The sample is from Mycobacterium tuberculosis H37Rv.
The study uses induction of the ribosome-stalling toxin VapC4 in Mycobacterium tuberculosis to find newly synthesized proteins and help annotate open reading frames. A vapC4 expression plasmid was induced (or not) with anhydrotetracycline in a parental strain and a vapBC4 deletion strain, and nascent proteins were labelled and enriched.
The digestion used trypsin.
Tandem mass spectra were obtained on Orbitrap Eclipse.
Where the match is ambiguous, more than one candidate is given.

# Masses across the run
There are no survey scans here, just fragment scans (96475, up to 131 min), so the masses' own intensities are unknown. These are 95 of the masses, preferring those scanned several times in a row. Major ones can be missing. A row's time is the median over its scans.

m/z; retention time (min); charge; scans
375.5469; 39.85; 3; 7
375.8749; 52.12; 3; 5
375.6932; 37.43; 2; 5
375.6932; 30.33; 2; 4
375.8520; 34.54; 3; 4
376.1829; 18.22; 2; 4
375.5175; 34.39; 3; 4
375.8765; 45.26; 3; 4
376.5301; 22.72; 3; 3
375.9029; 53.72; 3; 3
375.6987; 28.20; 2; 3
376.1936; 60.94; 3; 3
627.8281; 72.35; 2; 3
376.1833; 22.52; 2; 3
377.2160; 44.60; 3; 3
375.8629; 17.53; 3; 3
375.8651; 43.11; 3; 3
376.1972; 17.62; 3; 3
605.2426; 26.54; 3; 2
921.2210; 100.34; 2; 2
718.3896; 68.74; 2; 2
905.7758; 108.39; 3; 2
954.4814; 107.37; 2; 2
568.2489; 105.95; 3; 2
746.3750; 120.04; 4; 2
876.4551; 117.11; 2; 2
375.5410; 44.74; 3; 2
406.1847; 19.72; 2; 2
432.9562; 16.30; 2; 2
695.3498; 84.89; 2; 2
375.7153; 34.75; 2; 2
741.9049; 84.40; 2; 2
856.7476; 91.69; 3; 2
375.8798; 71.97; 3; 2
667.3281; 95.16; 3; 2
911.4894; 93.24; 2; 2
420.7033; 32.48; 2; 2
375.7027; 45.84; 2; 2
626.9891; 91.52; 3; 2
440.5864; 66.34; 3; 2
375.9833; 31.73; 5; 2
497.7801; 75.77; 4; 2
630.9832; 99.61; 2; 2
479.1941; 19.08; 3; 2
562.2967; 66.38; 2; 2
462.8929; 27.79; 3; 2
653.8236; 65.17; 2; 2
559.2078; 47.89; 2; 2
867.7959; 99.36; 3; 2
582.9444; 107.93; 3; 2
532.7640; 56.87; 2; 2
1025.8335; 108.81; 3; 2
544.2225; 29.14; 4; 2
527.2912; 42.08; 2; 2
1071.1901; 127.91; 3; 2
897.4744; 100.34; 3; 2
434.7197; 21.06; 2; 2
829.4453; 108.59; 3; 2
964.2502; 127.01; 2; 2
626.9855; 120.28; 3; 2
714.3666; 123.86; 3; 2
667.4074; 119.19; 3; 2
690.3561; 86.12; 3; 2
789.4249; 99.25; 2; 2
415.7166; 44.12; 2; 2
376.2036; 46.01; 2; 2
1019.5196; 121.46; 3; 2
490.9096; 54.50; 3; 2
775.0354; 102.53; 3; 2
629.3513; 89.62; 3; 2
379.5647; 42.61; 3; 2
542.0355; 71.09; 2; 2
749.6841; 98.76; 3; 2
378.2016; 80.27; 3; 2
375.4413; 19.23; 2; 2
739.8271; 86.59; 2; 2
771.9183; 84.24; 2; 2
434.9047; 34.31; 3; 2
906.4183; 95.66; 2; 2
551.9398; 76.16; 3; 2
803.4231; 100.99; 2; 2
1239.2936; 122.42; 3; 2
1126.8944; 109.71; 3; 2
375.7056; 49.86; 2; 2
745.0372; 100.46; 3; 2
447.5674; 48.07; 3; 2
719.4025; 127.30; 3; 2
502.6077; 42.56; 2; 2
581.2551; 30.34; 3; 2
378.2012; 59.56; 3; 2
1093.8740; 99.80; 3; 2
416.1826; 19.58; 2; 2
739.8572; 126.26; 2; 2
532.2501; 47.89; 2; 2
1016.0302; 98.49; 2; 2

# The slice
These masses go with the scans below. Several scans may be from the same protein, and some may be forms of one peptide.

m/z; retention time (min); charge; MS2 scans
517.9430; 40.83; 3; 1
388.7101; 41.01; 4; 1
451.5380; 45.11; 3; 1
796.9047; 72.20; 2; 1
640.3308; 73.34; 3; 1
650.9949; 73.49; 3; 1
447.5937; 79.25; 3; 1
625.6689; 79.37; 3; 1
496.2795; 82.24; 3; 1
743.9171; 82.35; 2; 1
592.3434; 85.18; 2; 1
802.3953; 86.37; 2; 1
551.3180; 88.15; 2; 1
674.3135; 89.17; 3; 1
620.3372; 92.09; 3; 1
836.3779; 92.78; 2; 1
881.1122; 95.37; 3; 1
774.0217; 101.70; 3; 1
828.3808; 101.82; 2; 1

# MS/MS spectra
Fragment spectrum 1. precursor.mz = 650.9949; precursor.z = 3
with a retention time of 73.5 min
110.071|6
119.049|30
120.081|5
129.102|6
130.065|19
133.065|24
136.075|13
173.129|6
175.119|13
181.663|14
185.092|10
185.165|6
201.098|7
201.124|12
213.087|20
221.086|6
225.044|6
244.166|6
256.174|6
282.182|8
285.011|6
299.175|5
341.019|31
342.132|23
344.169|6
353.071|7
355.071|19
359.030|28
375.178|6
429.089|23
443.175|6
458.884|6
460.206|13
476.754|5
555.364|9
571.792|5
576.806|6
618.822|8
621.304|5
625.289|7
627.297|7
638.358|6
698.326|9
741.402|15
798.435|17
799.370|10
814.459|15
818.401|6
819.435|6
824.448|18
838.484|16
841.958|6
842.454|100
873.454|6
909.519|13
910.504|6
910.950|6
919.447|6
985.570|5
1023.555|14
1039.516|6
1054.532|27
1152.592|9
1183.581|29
Putative IDs:
#1 LSVVRPADANETAYAW(diox)R, probability 0.80
Identified fragments: 136.075 = Imm-Y | 173.129 = a(2) | 175.119 = y(1) | 201.124 = b(2) | 282.182 = b(3)-H2O | 375.178 = y(2)-H2O | 555.364 = b(5) | 576.806 = b(11)++ | 618.822 = b(12)-NH3++ | 627.297 = y(4) | 698.326 = y(5) | 799.370 = y(6) | 838.484 = b(8) | 909.519 = b(9) | 919.447 = y(16)++ | 1023.555 = b(10) | 1152.592 = b(11)

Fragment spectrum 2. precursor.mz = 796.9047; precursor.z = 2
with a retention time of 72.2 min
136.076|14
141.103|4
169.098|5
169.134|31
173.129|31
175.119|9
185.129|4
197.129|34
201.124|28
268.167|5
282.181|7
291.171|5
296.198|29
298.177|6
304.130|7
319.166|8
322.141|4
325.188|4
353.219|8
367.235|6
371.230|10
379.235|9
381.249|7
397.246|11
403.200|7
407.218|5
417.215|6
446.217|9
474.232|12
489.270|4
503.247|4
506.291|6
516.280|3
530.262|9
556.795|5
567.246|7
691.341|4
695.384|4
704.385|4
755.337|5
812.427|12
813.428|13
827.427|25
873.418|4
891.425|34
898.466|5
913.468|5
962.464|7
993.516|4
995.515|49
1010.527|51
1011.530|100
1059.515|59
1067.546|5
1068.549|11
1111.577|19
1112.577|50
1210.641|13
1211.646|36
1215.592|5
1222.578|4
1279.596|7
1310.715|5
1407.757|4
Putative IDs:
#1 TVIGYPAPNLM(ox)DTGK, probability 0.99
Identified fragments: 136.076 = Imm-Y | 173.129 = a(2) | 201.124 = b(2) | 296.198 = b(3)-H2O | 325.188 = int PNL | 353.219 = b(4)-H2O | 371.230 = b(4) | 446.217 = y(8)++ | 503.247 = y(5)-CH4SO | 516.280 = b(5)-H2O | 530.262 = y(10)++ | 567.246 = y(5) | 827.427 = y(8)-CH4SO | 873.418 = y(8)-H2O | 891.425 = y(8) | 898.466 = y(9)-CH4SO | 962.464 = y(9) | 995.515 = y(10)-CH4SO | 1059.515 = y(10) | 1222.578 = y(11) | 1279.596 = y(12)
Looks chimeric with: IAPVVTPTPLQPSDR, 2+, precursor 795.95. Ions: 175.119 = y(1) | 185.129 = b(2) | 282.181 = b(3) | 381.249 = b(4) | 474.232 = y(4) | 812.427 = y(7) | 1010.527 = y(9) | 1111.577 = y(10) | 1210.641 = y(11)

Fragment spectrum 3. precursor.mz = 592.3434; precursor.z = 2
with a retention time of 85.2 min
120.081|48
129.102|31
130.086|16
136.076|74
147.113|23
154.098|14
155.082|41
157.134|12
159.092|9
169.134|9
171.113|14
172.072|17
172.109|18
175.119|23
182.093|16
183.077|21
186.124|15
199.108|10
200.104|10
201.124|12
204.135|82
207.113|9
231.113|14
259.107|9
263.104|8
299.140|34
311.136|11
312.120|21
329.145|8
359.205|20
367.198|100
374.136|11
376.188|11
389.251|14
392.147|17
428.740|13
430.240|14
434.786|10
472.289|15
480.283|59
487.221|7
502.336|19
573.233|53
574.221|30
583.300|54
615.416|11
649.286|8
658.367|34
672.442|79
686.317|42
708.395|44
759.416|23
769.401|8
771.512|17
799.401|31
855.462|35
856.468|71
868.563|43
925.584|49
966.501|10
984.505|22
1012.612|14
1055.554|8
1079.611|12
Putative IDs:
#1 NGSGPVGLILTR, probability 0.99
Identified fragments: 172.072 = b(2) | 175.119 = y(1) | 259.107 = b(3) | 389.251 = y(3) | 434.786 = y(8)++ | 502.336 = y(4) | 615.416 = y(5) | 672.442 = y(6) | 771.512 = y(7) | 868.563 = y(8) | 925.584 = y(9) | 1012.612 = y(10)
Looks chimeric with: QAEFDILYGK, 2+, precursor 592.30. Ions: 147.113 = y(1) | 200.104 = b(2) | 204.135 = y(2) | 329.145 = b(3) | 367.198 = y(3) | 480.283 = y(4) | 708.395 = y(6) | 855.462 = y(7) | 984.505 = y(8)

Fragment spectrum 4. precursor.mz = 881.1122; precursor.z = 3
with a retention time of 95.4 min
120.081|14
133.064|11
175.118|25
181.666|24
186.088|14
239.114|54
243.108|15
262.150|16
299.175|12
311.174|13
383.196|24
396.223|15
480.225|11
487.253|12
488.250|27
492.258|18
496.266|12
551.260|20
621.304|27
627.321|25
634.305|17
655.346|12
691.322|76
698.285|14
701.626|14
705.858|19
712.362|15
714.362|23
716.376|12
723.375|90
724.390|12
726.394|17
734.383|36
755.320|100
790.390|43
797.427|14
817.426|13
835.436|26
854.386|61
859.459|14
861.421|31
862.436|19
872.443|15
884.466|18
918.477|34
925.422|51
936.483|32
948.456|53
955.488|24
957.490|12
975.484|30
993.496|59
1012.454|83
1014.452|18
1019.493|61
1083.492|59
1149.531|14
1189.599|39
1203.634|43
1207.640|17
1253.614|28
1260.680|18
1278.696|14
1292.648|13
Putative IDs:
#1 HTPGVEITTGPLGQGLASAVGM(ox)AM(ox)ASR, probability 0.99
Identified fragments: 175.118 = y(1) | 186.088 = int GQ | 239.114 = b(2) | 243.108 = int GQG | 262.150 = y(2) | 383.196 = int PGVE | 396.223 = int PLGQ | 480.225 = y(4) | 488.250 = b(10)-H2O++ | 492.258 = b(5) | 551.260 = y(5) | 621.304 = b(6) | 691.322 = y(14)++ | 698.285 = y(6) | 714.362 = b(15)-H2O++ | 716.376 = b(7)-H2O | 723.375 = b(15)++ | 734.383 = b(7) | 755.320 = y(7) | 790.390 = y(8)-CH4SO | 817.426 = b(8)-H2O | 835.436 = b(8) | 854.386 = y(8) | 861.421 = y(9)-CH4SO | 918.477 = b(9)-H2O | 925.422 = y(9) | 936.483 = b(9) | 948.456 = y(10)-CH4SO | 975.484 = b(10)-H2O | 993.496 = b(10) | 1012.454 = y(10) | 1019.493 = y(11)-CH4SO | 1083.492 = y(11) | 1189.599 = y(13)-CH4SO | 1203.634 = b(12) | 1253.614 = y(13) | 1260.680 = b(13)

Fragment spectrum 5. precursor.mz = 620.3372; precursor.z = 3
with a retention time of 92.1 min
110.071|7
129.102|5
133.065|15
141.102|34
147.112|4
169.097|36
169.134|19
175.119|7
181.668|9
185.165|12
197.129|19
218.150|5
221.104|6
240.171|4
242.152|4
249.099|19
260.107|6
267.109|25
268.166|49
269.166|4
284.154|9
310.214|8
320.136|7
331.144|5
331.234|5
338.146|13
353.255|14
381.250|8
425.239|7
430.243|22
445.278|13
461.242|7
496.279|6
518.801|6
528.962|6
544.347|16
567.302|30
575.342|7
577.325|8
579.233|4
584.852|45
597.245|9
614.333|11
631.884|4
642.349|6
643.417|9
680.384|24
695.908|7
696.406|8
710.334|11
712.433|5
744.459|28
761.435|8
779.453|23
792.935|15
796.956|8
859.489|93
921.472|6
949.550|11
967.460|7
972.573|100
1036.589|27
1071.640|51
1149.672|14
Putative IDs:
#1 EHAMGAILSGIVLHGPTR, probability 0.99
Identified fragments: 110.071 = Imm-H | 175.119 = y(1) | 242.152 = int GAI | 249.099 = b(2)-H2O | 260.107 = int AMG | 267.109 = b(2) | 284.154 = y(5)++ | 320.136 = b(3)-H2O | 331.144 = int AMGA | 338.146 = b(3) | 430.243 = y(4) | 518.801 = y(10)++ | 567.302 = y(5) | 575.342 = y(11)++ | 577.325 = y(17)+++ | 579.233 = b(6)-H2O | 597.245 = b(6) | 614.333 = prec-H2O+++ | 631.884 = y(12)++ | 680.384 = y(6) | 695.908 = y(14)++ | 696.406 = y(14)++ 13C | 710.334 = b(7) | 761.435 = y(15)++ | 779.453 = y(7) | 796.956 = y(16)++ | 949.550 = y(9) | 967.460 = b(10) | 1036.589 = y(10) | 1149.672 = y(11)

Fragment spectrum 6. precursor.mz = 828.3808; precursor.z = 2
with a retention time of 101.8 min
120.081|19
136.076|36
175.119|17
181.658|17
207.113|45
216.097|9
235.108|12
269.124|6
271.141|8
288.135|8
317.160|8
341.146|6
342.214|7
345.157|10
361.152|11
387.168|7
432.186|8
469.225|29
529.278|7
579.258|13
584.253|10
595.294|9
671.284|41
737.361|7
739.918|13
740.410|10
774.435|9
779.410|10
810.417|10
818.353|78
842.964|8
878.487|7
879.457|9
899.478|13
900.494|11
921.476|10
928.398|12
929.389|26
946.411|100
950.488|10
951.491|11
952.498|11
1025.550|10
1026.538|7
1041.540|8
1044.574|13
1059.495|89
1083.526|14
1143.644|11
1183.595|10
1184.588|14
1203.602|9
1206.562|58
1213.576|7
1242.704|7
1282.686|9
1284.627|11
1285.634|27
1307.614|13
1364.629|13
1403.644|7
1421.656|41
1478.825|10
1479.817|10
Putative IDs:
#1 AYGGTFLQFSDYMR, probability 0.99
Identified fragments: 120.081 = Imm-F | 136.076 = Imm-Y | 175.119 = y(1) | 207.113 = a(2) | 216.097 = int GGT | 235.108 = b(2) | 432.186 = b(5)-H2O | 469.225 = y(3) | 579.258 = b(6)-H2O | 584.253 = y(4) | 671.284 = y(5) | 818.353 = y(6) | 928.398 = y(7)-H2O | 929.389 = y(7)-NH3 | 946.411 = y(7) | 1059.495 = y(8) | 1206.562 = y(9) | 1307.614 = y(10) | 1364.629 = y(11) | 1403.644 = y(12)-H2O | 1421.656 = y(12)

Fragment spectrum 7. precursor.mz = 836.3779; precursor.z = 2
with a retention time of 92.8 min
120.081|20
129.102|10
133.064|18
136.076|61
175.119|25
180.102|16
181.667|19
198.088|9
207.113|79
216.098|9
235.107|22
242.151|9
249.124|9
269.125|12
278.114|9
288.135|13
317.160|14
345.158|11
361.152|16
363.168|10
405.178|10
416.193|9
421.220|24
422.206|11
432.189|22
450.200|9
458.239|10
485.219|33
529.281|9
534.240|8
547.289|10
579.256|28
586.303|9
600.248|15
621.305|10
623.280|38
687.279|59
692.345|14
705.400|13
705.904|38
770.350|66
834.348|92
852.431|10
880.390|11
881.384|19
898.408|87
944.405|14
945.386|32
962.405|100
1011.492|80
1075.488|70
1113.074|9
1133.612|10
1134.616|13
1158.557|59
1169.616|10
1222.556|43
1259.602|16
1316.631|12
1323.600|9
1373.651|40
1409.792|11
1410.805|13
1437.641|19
Compared with scan 6, the neutral mass is about 15.99 Da heavier. Shared peaks include scan 6's b(2) and y(1). Moved by the same mass: scan 6's y(3) to 485.219, y(4) to 600.248, y(5) to 687.279, y(6) to 834.348, y(7) to 962.405.
Putative IDs:
#1 AYGGTFLQFSDYM(ox)R, probability 0.99
Identified fragments: 120.081 = Imm-F | 136.076 = Imm-Y | 175.119 = y(1) | 198.088 = int GGT-H2O | 207.113 = a(2) | 216.098 = int GGT | 235.107 = b(2) | 242.151 = int LQ | 249.124 = int TF | 278.114 = int YGG | 345.158 = int QFS-H2O | 363.168 = int QFS | 421.220 = y(3)-CH4SO | 422.206 = a(5) | 432.189 = b(5)-H2O | 450.200 = b(5) | 485.219 = y(3) | 579.256 = b(6)-H2O | 600.248 = y(4) | 623.280 = y(5)-CH4SO | 687.279 = y(5) | 692.345 = b(7)-H2O | 770.350 = y(6)-CH4SO | 834.348 = y(6) | 898.408 = y(7)-CH4SO | 944.405 = y(7)-H2O | 945.386 = y(7)-NH3 | 962.405 = y(7) | 1011.492 = y(8)-CH4SO | 1075.488 = y(8) | 1158.557 = y(9)-CH4SO | 1222.556 = y(9) | 1259.602 = y(10)-CH4SO | 1316.631 = y(11)-CH4SO | 1323.600 = y(10) | 1373.651 = y(12)-CH4SO | 1437.641 = y(12)

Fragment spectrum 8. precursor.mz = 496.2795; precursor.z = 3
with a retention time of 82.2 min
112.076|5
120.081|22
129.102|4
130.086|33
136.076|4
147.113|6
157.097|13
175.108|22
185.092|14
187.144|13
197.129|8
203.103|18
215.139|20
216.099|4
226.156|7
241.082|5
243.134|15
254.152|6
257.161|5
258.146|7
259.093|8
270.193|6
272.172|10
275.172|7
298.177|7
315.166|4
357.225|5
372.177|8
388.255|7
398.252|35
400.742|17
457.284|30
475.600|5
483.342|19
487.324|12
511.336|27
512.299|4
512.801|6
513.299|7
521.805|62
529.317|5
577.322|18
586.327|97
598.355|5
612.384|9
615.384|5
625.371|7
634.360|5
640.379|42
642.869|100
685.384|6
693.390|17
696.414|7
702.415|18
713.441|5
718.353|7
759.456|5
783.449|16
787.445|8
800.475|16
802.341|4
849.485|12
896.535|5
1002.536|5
Putative IDs:
#1 TTLEEISALTRPR, probability 0.99
Identified fragments: 175.108 = a(2) | 185.092 = b(2)-H2O | 187.144 = int TL-CO | 197.129 = int TL-H2O | 203.103 = b(2) | 215.139 = int TL | 241.082 = int EE-H2O | 243.134 = int LE | 259.093 = int EE | 272.172 = y(2) | 298.177 = b(3)-H2O | 357.225 = y(6)++ | 372.177 = int LEE | 400.742 = y(7)++ | 457.284 = y(8)++ | 512.299 = y(4)-NH3 | 512.801 = y(9)-H2O++ | 513.299 = y(9)-H2O++ 13C | 521.805 = y(9)++ | 529.317 = y(4) | 577.322 = y(10)-H2O++ | 586.327 = y(10)++ | 634.360 = y(11)-NH3++ | 642.869 = y(11)++ | 693.390 = y(12)++ | 696.414 = y(6)-NH3 | 713.441 = y(6) | 783.449 = y(7)-NH3 | 800.475 = y(7) | 896.535 = y(8)-NH3
Looks chimeric with: RLQIEFSQVIQK, 3+, precursor 496.96. Ions: 147.113 = y(1) | 270.193 = b(2) | 275.172 = y(2) | 388.255 = y(3) | 398.252 = b(3) | 487.324 = y(4) | 511.336 = b(4) | 615.384 = y(5) | 640.379 = b(5) | 702.415 = y(6) | 787.445 = b(6) | 849.485 = y(7) | 1002.536 = b(8)

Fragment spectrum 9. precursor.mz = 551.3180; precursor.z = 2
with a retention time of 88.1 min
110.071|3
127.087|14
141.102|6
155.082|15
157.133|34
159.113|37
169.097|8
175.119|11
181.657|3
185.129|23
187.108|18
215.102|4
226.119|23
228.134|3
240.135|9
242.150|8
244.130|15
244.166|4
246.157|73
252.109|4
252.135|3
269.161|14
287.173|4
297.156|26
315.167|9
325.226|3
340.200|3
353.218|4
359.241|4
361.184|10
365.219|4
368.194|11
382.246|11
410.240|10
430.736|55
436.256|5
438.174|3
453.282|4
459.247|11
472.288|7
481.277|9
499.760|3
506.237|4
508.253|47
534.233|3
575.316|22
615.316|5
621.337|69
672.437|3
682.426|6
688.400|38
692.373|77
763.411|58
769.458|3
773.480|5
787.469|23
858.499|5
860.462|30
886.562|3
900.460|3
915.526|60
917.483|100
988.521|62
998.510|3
Putative IDs:
#1 SVGAVISELAR, probability 0.99
Identified fragments: 159.113 = a(2) | 169.097 = b(2)-H2O | 175.119 = y(1) | 187.108 = b(2) | 226.119 = b(3)-H2O | 228.134 = int VGA | 244.130 = b(3) | 246.157 = y(2) | 287.173 = a(4) | 297.156 = b(4)-H2O | 315.167 = b(4) | 359.241 = y(3) | 575.316 = y(5) | 688.400 = y(6) | 769.458 = y(7)-H2O | 787.469 = y(7) | 858.499 = y(8) | 915.526 = y(9)
Looks chimeric with: IAGPAALFDAR, 2+, precursor 551.31. Ions: 185.129 = b(2) | 242.150 = b(3) | 361.184 = y(3) | 410.240 = b(5) | 481.277 = b(6) | 508.253 = y(4) | 621.337 = y(5) | 692.373 = y(6) | 763.411 = y(7) | 860.462 = y(8) | 917.483 = y(9) | 988.521 = y(10)

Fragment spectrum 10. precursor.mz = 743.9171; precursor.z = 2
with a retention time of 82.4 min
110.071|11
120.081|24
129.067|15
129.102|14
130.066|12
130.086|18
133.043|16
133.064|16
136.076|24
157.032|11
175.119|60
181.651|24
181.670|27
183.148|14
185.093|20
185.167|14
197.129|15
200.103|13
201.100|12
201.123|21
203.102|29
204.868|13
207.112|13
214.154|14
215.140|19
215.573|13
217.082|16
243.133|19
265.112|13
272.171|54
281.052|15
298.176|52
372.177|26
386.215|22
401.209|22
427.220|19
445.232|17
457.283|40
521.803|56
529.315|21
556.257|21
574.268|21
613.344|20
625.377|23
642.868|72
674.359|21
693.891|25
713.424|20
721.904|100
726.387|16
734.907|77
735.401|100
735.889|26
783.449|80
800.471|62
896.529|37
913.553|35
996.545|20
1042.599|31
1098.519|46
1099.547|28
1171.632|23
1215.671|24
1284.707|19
The same neutral mass as scan 8, at another charge and at about the same time. The peaks in common include that scan's b(2), y(2), y(4), y(7), y(8)++, y(9)++ and y(11)++.
Putative IDs:
#1 TTLEEISALTRPR, probability 0.99
Identified fragments: 175.119 = y(1) | 185.093 = b(2)-H2O | 197.129 = int TL-H2O | 201.123 = int IS | 203.102 = b(2) | 215.140 = int TL | 243.133 = int LE | 272.171 = y(2) | 298.176 = b(3)-H2O | 372.177 = int LEE | 427.220 = b(4)-H2O | 445.232 = b(4) | 457.283 = y(8)++ | 521.803 = y(9)++ | 529.315 = y(4) | 556.257 = b(5)-H2O | 574.268 = b(5) | 625.377 = y(5)-NH3 | 642.868 = y(11)++ | 734.907 = prec-H2O++ | 735.401 = prec-NH3++ | 783.449 = y(7)-NH3 | 800.471 = y(7) | 896.529 = y(8)-NH3 | 913.553 = y(8) | 1042.599 = y(9) | 1171.632 = y(10) | 1215.671 = b(11) | 1284.707 = y(11)

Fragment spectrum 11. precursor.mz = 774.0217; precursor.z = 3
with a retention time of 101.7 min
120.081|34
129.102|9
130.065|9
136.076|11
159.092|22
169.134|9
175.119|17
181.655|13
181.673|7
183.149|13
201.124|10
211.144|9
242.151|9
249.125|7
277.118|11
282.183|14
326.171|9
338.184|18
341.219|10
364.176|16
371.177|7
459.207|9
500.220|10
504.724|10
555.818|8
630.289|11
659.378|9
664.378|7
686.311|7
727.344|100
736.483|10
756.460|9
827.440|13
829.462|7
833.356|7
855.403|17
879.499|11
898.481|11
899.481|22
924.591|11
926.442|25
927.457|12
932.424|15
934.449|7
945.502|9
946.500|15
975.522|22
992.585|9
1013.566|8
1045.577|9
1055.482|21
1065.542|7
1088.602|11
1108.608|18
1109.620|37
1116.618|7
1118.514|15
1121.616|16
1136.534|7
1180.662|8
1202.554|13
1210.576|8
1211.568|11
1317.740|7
Putative IDs:
#1 VVSM(ox)PC(cam)LEWFEAQPYEYR, probability 0.99
Identified fragments: 120.081 = Imm-F | 136.076 = Imm-Y | 159.092 = Imm-W | 175.119 = y(1) | 338.184 = y(2) | 364.176 = y(5)++ | 371.177 = int PC(cam)L | 500.220 = int PC(cam)LE | 630.289 = y(4) | 686.311 = y(10)-NH3++ | 727.344 = y(5) | 855.403 = y(6) | 926.442 = y(7) | 932.424 = b(8) | 1055.482 = y(8) | 1118.514 = b(9) | 1202.554 = y(9)

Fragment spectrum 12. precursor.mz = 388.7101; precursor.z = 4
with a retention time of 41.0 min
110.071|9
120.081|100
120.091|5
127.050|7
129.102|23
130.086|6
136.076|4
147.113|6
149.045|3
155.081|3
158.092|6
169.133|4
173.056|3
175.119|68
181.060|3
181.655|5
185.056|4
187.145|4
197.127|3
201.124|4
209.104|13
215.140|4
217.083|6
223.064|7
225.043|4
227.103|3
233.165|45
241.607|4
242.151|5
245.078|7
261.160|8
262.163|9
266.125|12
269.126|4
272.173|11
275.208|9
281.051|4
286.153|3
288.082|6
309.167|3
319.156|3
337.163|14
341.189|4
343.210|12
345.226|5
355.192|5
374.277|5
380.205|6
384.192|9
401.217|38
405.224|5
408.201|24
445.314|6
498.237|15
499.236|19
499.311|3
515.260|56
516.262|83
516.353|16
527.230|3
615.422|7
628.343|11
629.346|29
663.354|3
Putative IDs:
#1 AHGAALGDDEVAAVKK, probability 0.99
Identified fragments: 110.071 = Imm-H | 129.102 = y(1)-H2O | 130.086 = y(1)-NH3 | 147.113 = y(1) | 209.104 = b(2) | 242.151 = int ALG | 266.125 = b(3) | 275.208 = y(2) | 288.082 = int GDD | 309.167 = a(4) | 319.156 = b(4)-H2O | 337.163 = b(4) | 374.277 = y(3) | 380.205 = a(5) | 408.201 = b(5) | 445.314 = y(4) | 516.353 = y(5) | 615.422 = y(6) | 663.354 = y(14)-H2O++

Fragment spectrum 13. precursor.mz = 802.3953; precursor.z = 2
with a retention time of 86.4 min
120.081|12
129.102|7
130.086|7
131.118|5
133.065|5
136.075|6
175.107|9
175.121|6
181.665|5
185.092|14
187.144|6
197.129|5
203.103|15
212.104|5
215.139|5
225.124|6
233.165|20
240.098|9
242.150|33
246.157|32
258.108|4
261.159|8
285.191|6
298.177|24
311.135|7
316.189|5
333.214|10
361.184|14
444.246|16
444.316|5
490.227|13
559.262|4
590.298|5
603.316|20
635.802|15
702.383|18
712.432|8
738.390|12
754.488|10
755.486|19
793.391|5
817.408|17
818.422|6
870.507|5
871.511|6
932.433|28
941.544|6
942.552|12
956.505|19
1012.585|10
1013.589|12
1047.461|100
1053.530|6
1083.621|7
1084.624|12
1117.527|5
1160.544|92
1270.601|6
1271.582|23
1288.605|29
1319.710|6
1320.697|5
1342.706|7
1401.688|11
Putative IDs:
#1 TTLQIDDDVLEDAR, probability 0.99
Identified fragments: 175.107 = a(2) | 175.121 = y(1) | 185.092 = b(2)-H2O | 187.144 = int TL-CO | 197.129 = int TL-H2O | 203.103 = b(2) | 215.139 = int TL | 242.150 = int LQ | 246.157 = y(2) | 298.177 = b(3)-H2O | 316.189 = b(3) | 361.184 = y(3) | 444.246 = b(4) | 490.227 = y(4) | 603.316 = y(5) | 635.802 = y(11)-H2O++ | 702.383 = y(6) | 793.391 = prec-H2O++ | 817.408 = y(7) | 932.433 = y(8) | 1047.461 = y(9) | 1160.544 = y(10) | 1270.601 = y(11)-H2O | 1271.582 = y(11)-NH3 | 1288.605 = y(11) | 1401.688 = y(12)

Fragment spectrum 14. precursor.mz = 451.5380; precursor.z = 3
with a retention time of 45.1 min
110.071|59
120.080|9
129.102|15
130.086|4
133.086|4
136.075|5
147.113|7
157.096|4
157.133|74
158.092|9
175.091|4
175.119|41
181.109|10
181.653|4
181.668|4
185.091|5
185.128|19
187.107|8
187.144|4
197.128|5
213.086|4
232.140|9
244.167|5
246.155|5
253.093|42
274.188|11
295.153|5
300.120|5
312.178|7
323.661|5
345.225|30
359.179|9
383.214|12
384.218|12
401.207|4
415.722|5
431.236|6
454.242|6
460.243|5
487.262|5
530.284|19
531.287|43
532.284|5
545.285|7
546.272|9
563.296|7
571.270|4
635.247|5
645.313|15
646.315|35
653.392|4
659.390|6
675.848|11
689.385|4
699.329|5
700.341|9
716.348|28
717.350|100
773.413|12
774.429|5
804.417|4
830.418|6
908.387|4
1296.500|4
Putative IDs:
#1 HDPSDTHW(diox)LGR, probability 0.90
Identified fragments: 110.071 = Imm-H | 158.092 = y(1)-NH3 | 175.119 = y(1) | 232.140 = y(2) | 253.093 = b(2) | 300.120 = int DPS | 345.225 = y(3) | 401.207 = y(6)++ | 545.285 = y(4)-H2O | 546.272 = y(4)-NH3 | 563.296 = y(4) | 635.247 = b(6)-H2O

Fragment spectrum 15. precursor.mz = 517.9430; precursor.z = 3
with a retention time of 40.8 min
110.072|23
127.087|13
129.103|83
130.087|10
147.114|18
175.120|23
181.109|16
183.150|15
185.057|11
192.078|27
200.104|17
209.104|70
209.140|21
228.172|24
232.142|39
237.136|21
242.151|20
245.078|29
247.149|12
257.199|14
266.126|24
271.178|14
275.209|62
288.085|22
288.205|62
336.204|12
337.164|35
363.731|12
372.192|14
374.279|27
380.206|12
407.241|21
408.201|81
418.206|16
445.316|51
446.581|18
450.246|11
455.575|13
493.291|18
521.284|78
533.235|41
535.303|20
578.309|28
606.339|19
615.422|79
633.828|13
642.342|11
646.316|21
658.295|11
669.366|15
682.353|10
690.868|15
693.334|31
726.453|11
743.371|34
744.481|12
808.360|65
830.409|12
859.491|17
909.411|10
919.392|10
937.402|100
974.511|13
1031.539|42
The same neutral mass as scan 12, in a different charge state and at about the same time. The peaks in common include scan 12's b(3), b(4), b(5), y(1), y(2), y(3), y(4) and y(6).
Putative IDs:
#1 AHGAALGDDEVAAVKK, probability 0.99
Identified fragments: 110.072 = Imm-H | 129.103 = y(1)-H2O | 130.087 = y(1)-NH3 | 147.114 = y(1) | 181.109 = a(2) | 200.104 = int GAA | 209.104 = b(2) | 228.172 = int VK | 242.151 = int ALG | 245.078 = int DE | 257.199 = y(2)-H2O | 266.126 = b(3) | 275.209 = y(2) | 288.085 = int GDD | 337.164 = b(4) | 363.731 = y(7)-H2O++ | 374.279 = y(3) | 380.206 = a(5) | 408.201 = b(5) | 445.316 = y(4) | 493.291 = a(6) | 521.284 = b(6) | 578.309 = b(7) | 615.422 = y(6) | 693.334 = b(8) | 726.453 = y(7)-H2O | 808.360 = b(9) | 859.491 = y(8) | 909.411 = a(10) | 919.392 = b(10)-H2O | 937.402 = b(10) | 974.511 = y(9) | 1031.539 = y(10)
Looks chimeric with: HVVAQANSPIDADGR, 3+, precursor 517.26. Ions: 175.120 = y(1) | 232.142 = y(2) | 237.136 = b(2) | 336.204 = b(3) | 407.241 = b(4) | 418.206 = y(4) | 533.235 = y(5) | 535.303 = b(5) | 606.339 = b(6) | 646.316 = y(6) | 743.371 = y(7) | 830.409 = y(8)

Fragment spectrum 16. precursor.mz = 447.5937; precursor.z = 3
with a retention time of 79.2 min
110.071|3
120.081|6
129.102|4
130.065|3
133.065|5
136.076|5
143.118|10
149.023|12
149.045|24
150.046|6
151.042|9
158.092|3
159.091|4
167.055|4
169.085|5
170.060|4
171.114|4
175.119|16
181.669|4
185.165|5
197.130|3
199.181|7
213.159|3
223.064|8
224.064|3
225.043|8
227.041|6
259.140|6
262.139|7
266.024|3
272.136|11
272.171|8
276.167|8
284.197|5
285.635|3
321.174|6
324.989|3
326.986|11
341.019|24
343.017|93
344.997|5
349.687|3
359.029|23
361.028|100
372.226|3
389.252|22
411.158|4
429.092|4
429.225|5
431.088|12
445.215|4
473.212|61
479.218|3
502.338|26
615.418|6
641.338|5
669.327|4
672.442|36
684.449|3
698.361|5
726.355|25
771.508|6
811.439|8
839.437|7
Relative to scan 3, the neutral mass is about 157.09 Da heavier. Shared peaks include that scan's y(1), y(3), y(4), y(5), y(6) and y(7).
Putative IDs:
#1 RN(deam)GSGPVGLILTR, probability 0.90
Identified fragments: 158.092 = y(1)-NH3 | 175.119 = y(1) | 259.140 = y(2)-NH3 | 272.136 = b(2) | 276.167 = y(2) | 284.197 = int GLI | 285.635 = b(6)++ | 372.226 = y(3)-NH3 | 389.252 = y(3) | 445.215 = a(5) | 473.212 = b(5) | 502.338 = y(4) | 615.418 = y(5) | 641.338 = a(7) | 669.327 = b(7) | 672.442 = y(6) | 698.361 = a(8) | 726.355 = b(8) | 771.508 = y(7) | 811.439 = a(9) | 839.437 = b(9)

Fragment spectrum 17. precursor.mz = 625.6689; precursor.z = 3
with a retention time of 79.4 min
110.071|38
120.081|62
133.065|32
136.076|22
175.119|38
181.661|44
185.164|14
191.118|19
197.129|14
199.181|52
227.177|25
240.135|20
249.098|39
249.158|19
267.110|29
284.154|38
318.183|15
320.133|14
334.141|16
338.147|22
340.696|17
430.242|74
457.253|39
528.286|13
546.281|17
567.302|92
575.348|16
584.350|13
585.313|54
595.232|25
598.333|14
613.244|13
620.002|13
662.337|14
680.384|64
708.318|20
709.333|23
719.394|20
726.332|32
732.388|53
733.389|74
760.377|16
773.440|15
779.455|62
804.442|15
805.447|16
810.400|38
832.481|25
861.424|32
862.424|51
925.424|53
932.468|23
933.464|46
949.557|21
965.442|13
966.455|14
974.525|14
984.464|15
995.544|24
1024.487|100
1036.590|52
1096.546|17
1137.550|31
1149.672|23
Relative to scan 5, the neutral mass is about 16.00 Da heavier. Shared peaks include scan 5's y(5), y(5)++, y(6), y(7), y(9), y(10), y(11) and y(11)++. Shifted by that mass: scan 5's b(6) to 613.244, b(7) to 726.332.
Putative IDs:
#1 EHAM(ox)GAILSGIVLHGPTR, probability 0.99
Identified fragments: 110.071 = Imm-H | 175.119 = y(1) | 249.098 = b(2)-H2O | 267.110 = b(2) | 284.154 = y(5)++ | 320.133 = b(3)-H2O | 338.147 = b(3) | 340.696 = y(6)++ | 430.242 = y(4) | 567.302 = y(5) | 575.348 = y(11)++ | 595.232 = b(6)-H2O | 613.244 = b(6) | 620.002 = prec-NH3+++ | 680.384 = y(6) | 708.318 = b(7)-H2O | 726.332 = b(7) | 779.455 = y(7) | 949.557 = y(9) | 965.442 = b(10)-H2O | 1036.590 = y(10) | 1096.546 = b(11) | 1149.672 = y(11)
Looks chimeric with: IGFAEFGAPQGR, 2+, precursor 625.32. Ions: 318.183 = b(3) | 457.253 = y(4) | 528.286 = y(5) | 585.313 = y(6) | 861.424 = y(8)

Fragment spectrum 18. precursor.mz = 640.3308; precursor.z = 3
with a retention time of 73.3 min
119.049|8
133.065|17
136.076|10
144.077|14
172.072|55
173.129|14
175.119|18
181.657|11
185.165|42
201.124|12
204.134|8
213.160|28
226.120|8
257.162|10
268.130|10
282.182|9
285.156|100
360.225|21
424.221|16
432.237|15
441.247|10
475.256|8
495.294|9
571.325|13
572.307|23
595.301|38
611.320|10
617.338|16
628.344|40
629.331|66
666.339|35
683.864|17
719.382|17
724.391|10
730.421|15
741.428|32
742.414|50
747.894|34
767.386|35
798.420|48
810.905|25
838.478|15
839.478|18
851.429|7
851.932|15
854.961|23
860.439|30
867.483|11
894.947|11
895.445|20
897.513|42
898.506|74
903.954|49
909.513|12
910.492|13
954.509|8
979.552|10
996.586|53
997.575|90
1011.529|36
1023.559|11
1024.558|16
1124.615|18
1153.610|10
Putative IDs:
#1 LSVVRPADANETAYAWR, probability 0.99
Identified fragments: 136.076 = Imm-Y | 173.129 = a(2) | 175.119 = y(1) | 201.124 = b(2) | 282.182 = b(3)-H2O | 432.237 = y(3) | 595.301 = y(4) | 666.339 = y(5) | 767.386 = y(6) | 838.478 = b(8) | 851.429 = y(15)-NH3++ | 851.932 = y(15)-NH3++ 13C | 894.947 = y(16)-NH3++ | 895.445 = y(16)-NH3++ 13C | 909.513 = b(9) | 1023.559 = b(10)
Looks chimeric with: NGIVGVIGPNGVGK, 2+, precursor 640.87. Ions: 172.072 = b(2) | 204.134 = y(2) | 285.156 = b(3) | 360.225 = y(4) | 441.247 = b(5) | 628.344 = y(7) | 741.428 = y(8) | 897.513 = y(10) | 996.586 = y(11)

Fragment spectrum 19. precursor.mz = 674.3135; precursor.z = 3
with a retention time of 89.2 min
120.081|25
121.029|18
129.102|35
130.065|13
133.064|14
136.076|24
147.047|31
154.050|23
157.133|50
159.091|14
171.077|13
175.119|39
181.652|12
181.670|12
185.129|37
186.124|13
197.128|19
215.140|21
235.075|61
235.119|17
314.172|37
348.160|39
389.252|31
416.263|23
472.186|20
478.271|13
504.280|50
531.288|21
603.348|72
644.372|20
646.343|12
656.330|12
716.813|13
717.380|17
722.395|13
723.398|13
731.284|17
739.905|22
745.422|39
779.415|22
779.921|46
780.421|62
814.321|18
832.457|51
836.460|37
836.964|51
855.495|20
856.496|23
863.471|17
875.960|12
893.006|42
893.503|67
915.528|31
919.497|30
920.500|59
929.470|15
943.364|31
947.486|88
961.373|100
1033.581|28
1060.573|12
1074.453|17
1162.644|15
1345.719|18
Putative IDs:
#1 HPDYW(diox)TEIDSAAVDTIR, probability 0.85
Identified fragments: 136.076 = Imm-Y | 159.091 = Imm-W | 175.119 = y(1) | 186.124 = y(3)-H2O++ | 235.119 = b(2) | 389.252 = y(3) | 472.186 = b(7)-H2O++ | 504.280 = y(4) | 603.348 = y(5) | 731.284 = b(5) | 745.422 = y(7) | 814.321 = b(6)-H2O | 832.457 = y(8) | 929.470 = y(9)-H2O | 943.364 = b(7)-H2O | 947.486 = y(9) | 961.373 = b(7) | 1060.573 = y(10) | 1074.453 = b(8)

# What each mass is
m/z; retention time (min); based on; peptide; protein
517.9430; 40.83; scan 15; AHGAALGDDEVAAVKK; tkt
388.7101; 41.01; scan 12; AHGAALGDDEVAAVKK; tkt
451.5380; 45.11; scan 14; HDPSDTHW(diox)LGR; tkt
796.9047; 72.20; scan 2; TVIGYPAPNLM(ox)DTGK; tkt
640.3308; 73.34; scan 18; LSVVRPADANETAYAWR; tkt
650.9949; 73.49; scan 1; LSVVRPADANETAYAW(diox)R (uncertain); tkt, if the peptide is right
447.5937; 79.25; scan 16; RN(deam)GSGPVGLILTR; tkt
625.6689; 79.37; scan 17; EHAM(ox)GAILSGIVLHGPTR; tkt
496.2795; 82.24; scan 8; TTLEEISALTRPR; tkt
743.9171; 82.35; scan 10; TTLEEISALTRPR; tkt
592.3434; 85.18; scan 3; NGSGPVGLILTR; tkt
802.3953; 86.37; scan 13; TTLQIDDDVLEDAR; vapB39
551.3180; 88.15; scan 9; SVGAVISELAR; vapB39
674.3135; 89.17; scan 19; HPDYW(diox)TEIDSAAVDTIR; tkt
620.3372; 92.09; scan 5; EHAMGAILSGIVLHGPTR; tkt
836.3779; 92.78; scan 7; AYGGTFLQFSDYM(ox)R; tkt
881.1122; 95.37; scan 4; HTPGVEITTGPLGQGLASAVGM(ox)AM(ox)ASR; tkt
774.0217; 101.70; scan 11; VVSM(ox)PC(cam)LEWFEAQPYEYR; tkt
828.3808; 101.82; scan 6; AYGGTFLQFSDYMR; tkt

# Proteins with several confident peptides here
- Scans 2, 3, 4, 5, 6, 7, 8, 10, 11, 12, 14, 15, 16, 17, 18 and 19: 12 peptides of Transketolase (tkt, P9WG25). These scans cover residues 2-31, 66-76, 124-150, 267-297, 441-472, 518-534, 540-552 and 615-632 of its 700 residues. Scan 1 may belong here too.
- Scans 9 and 13: 2 peptides of Antitoxin VapB39 (vapB39, P9WJ23). These scans cover residues 3-16 and 25-35 of its 74 residues.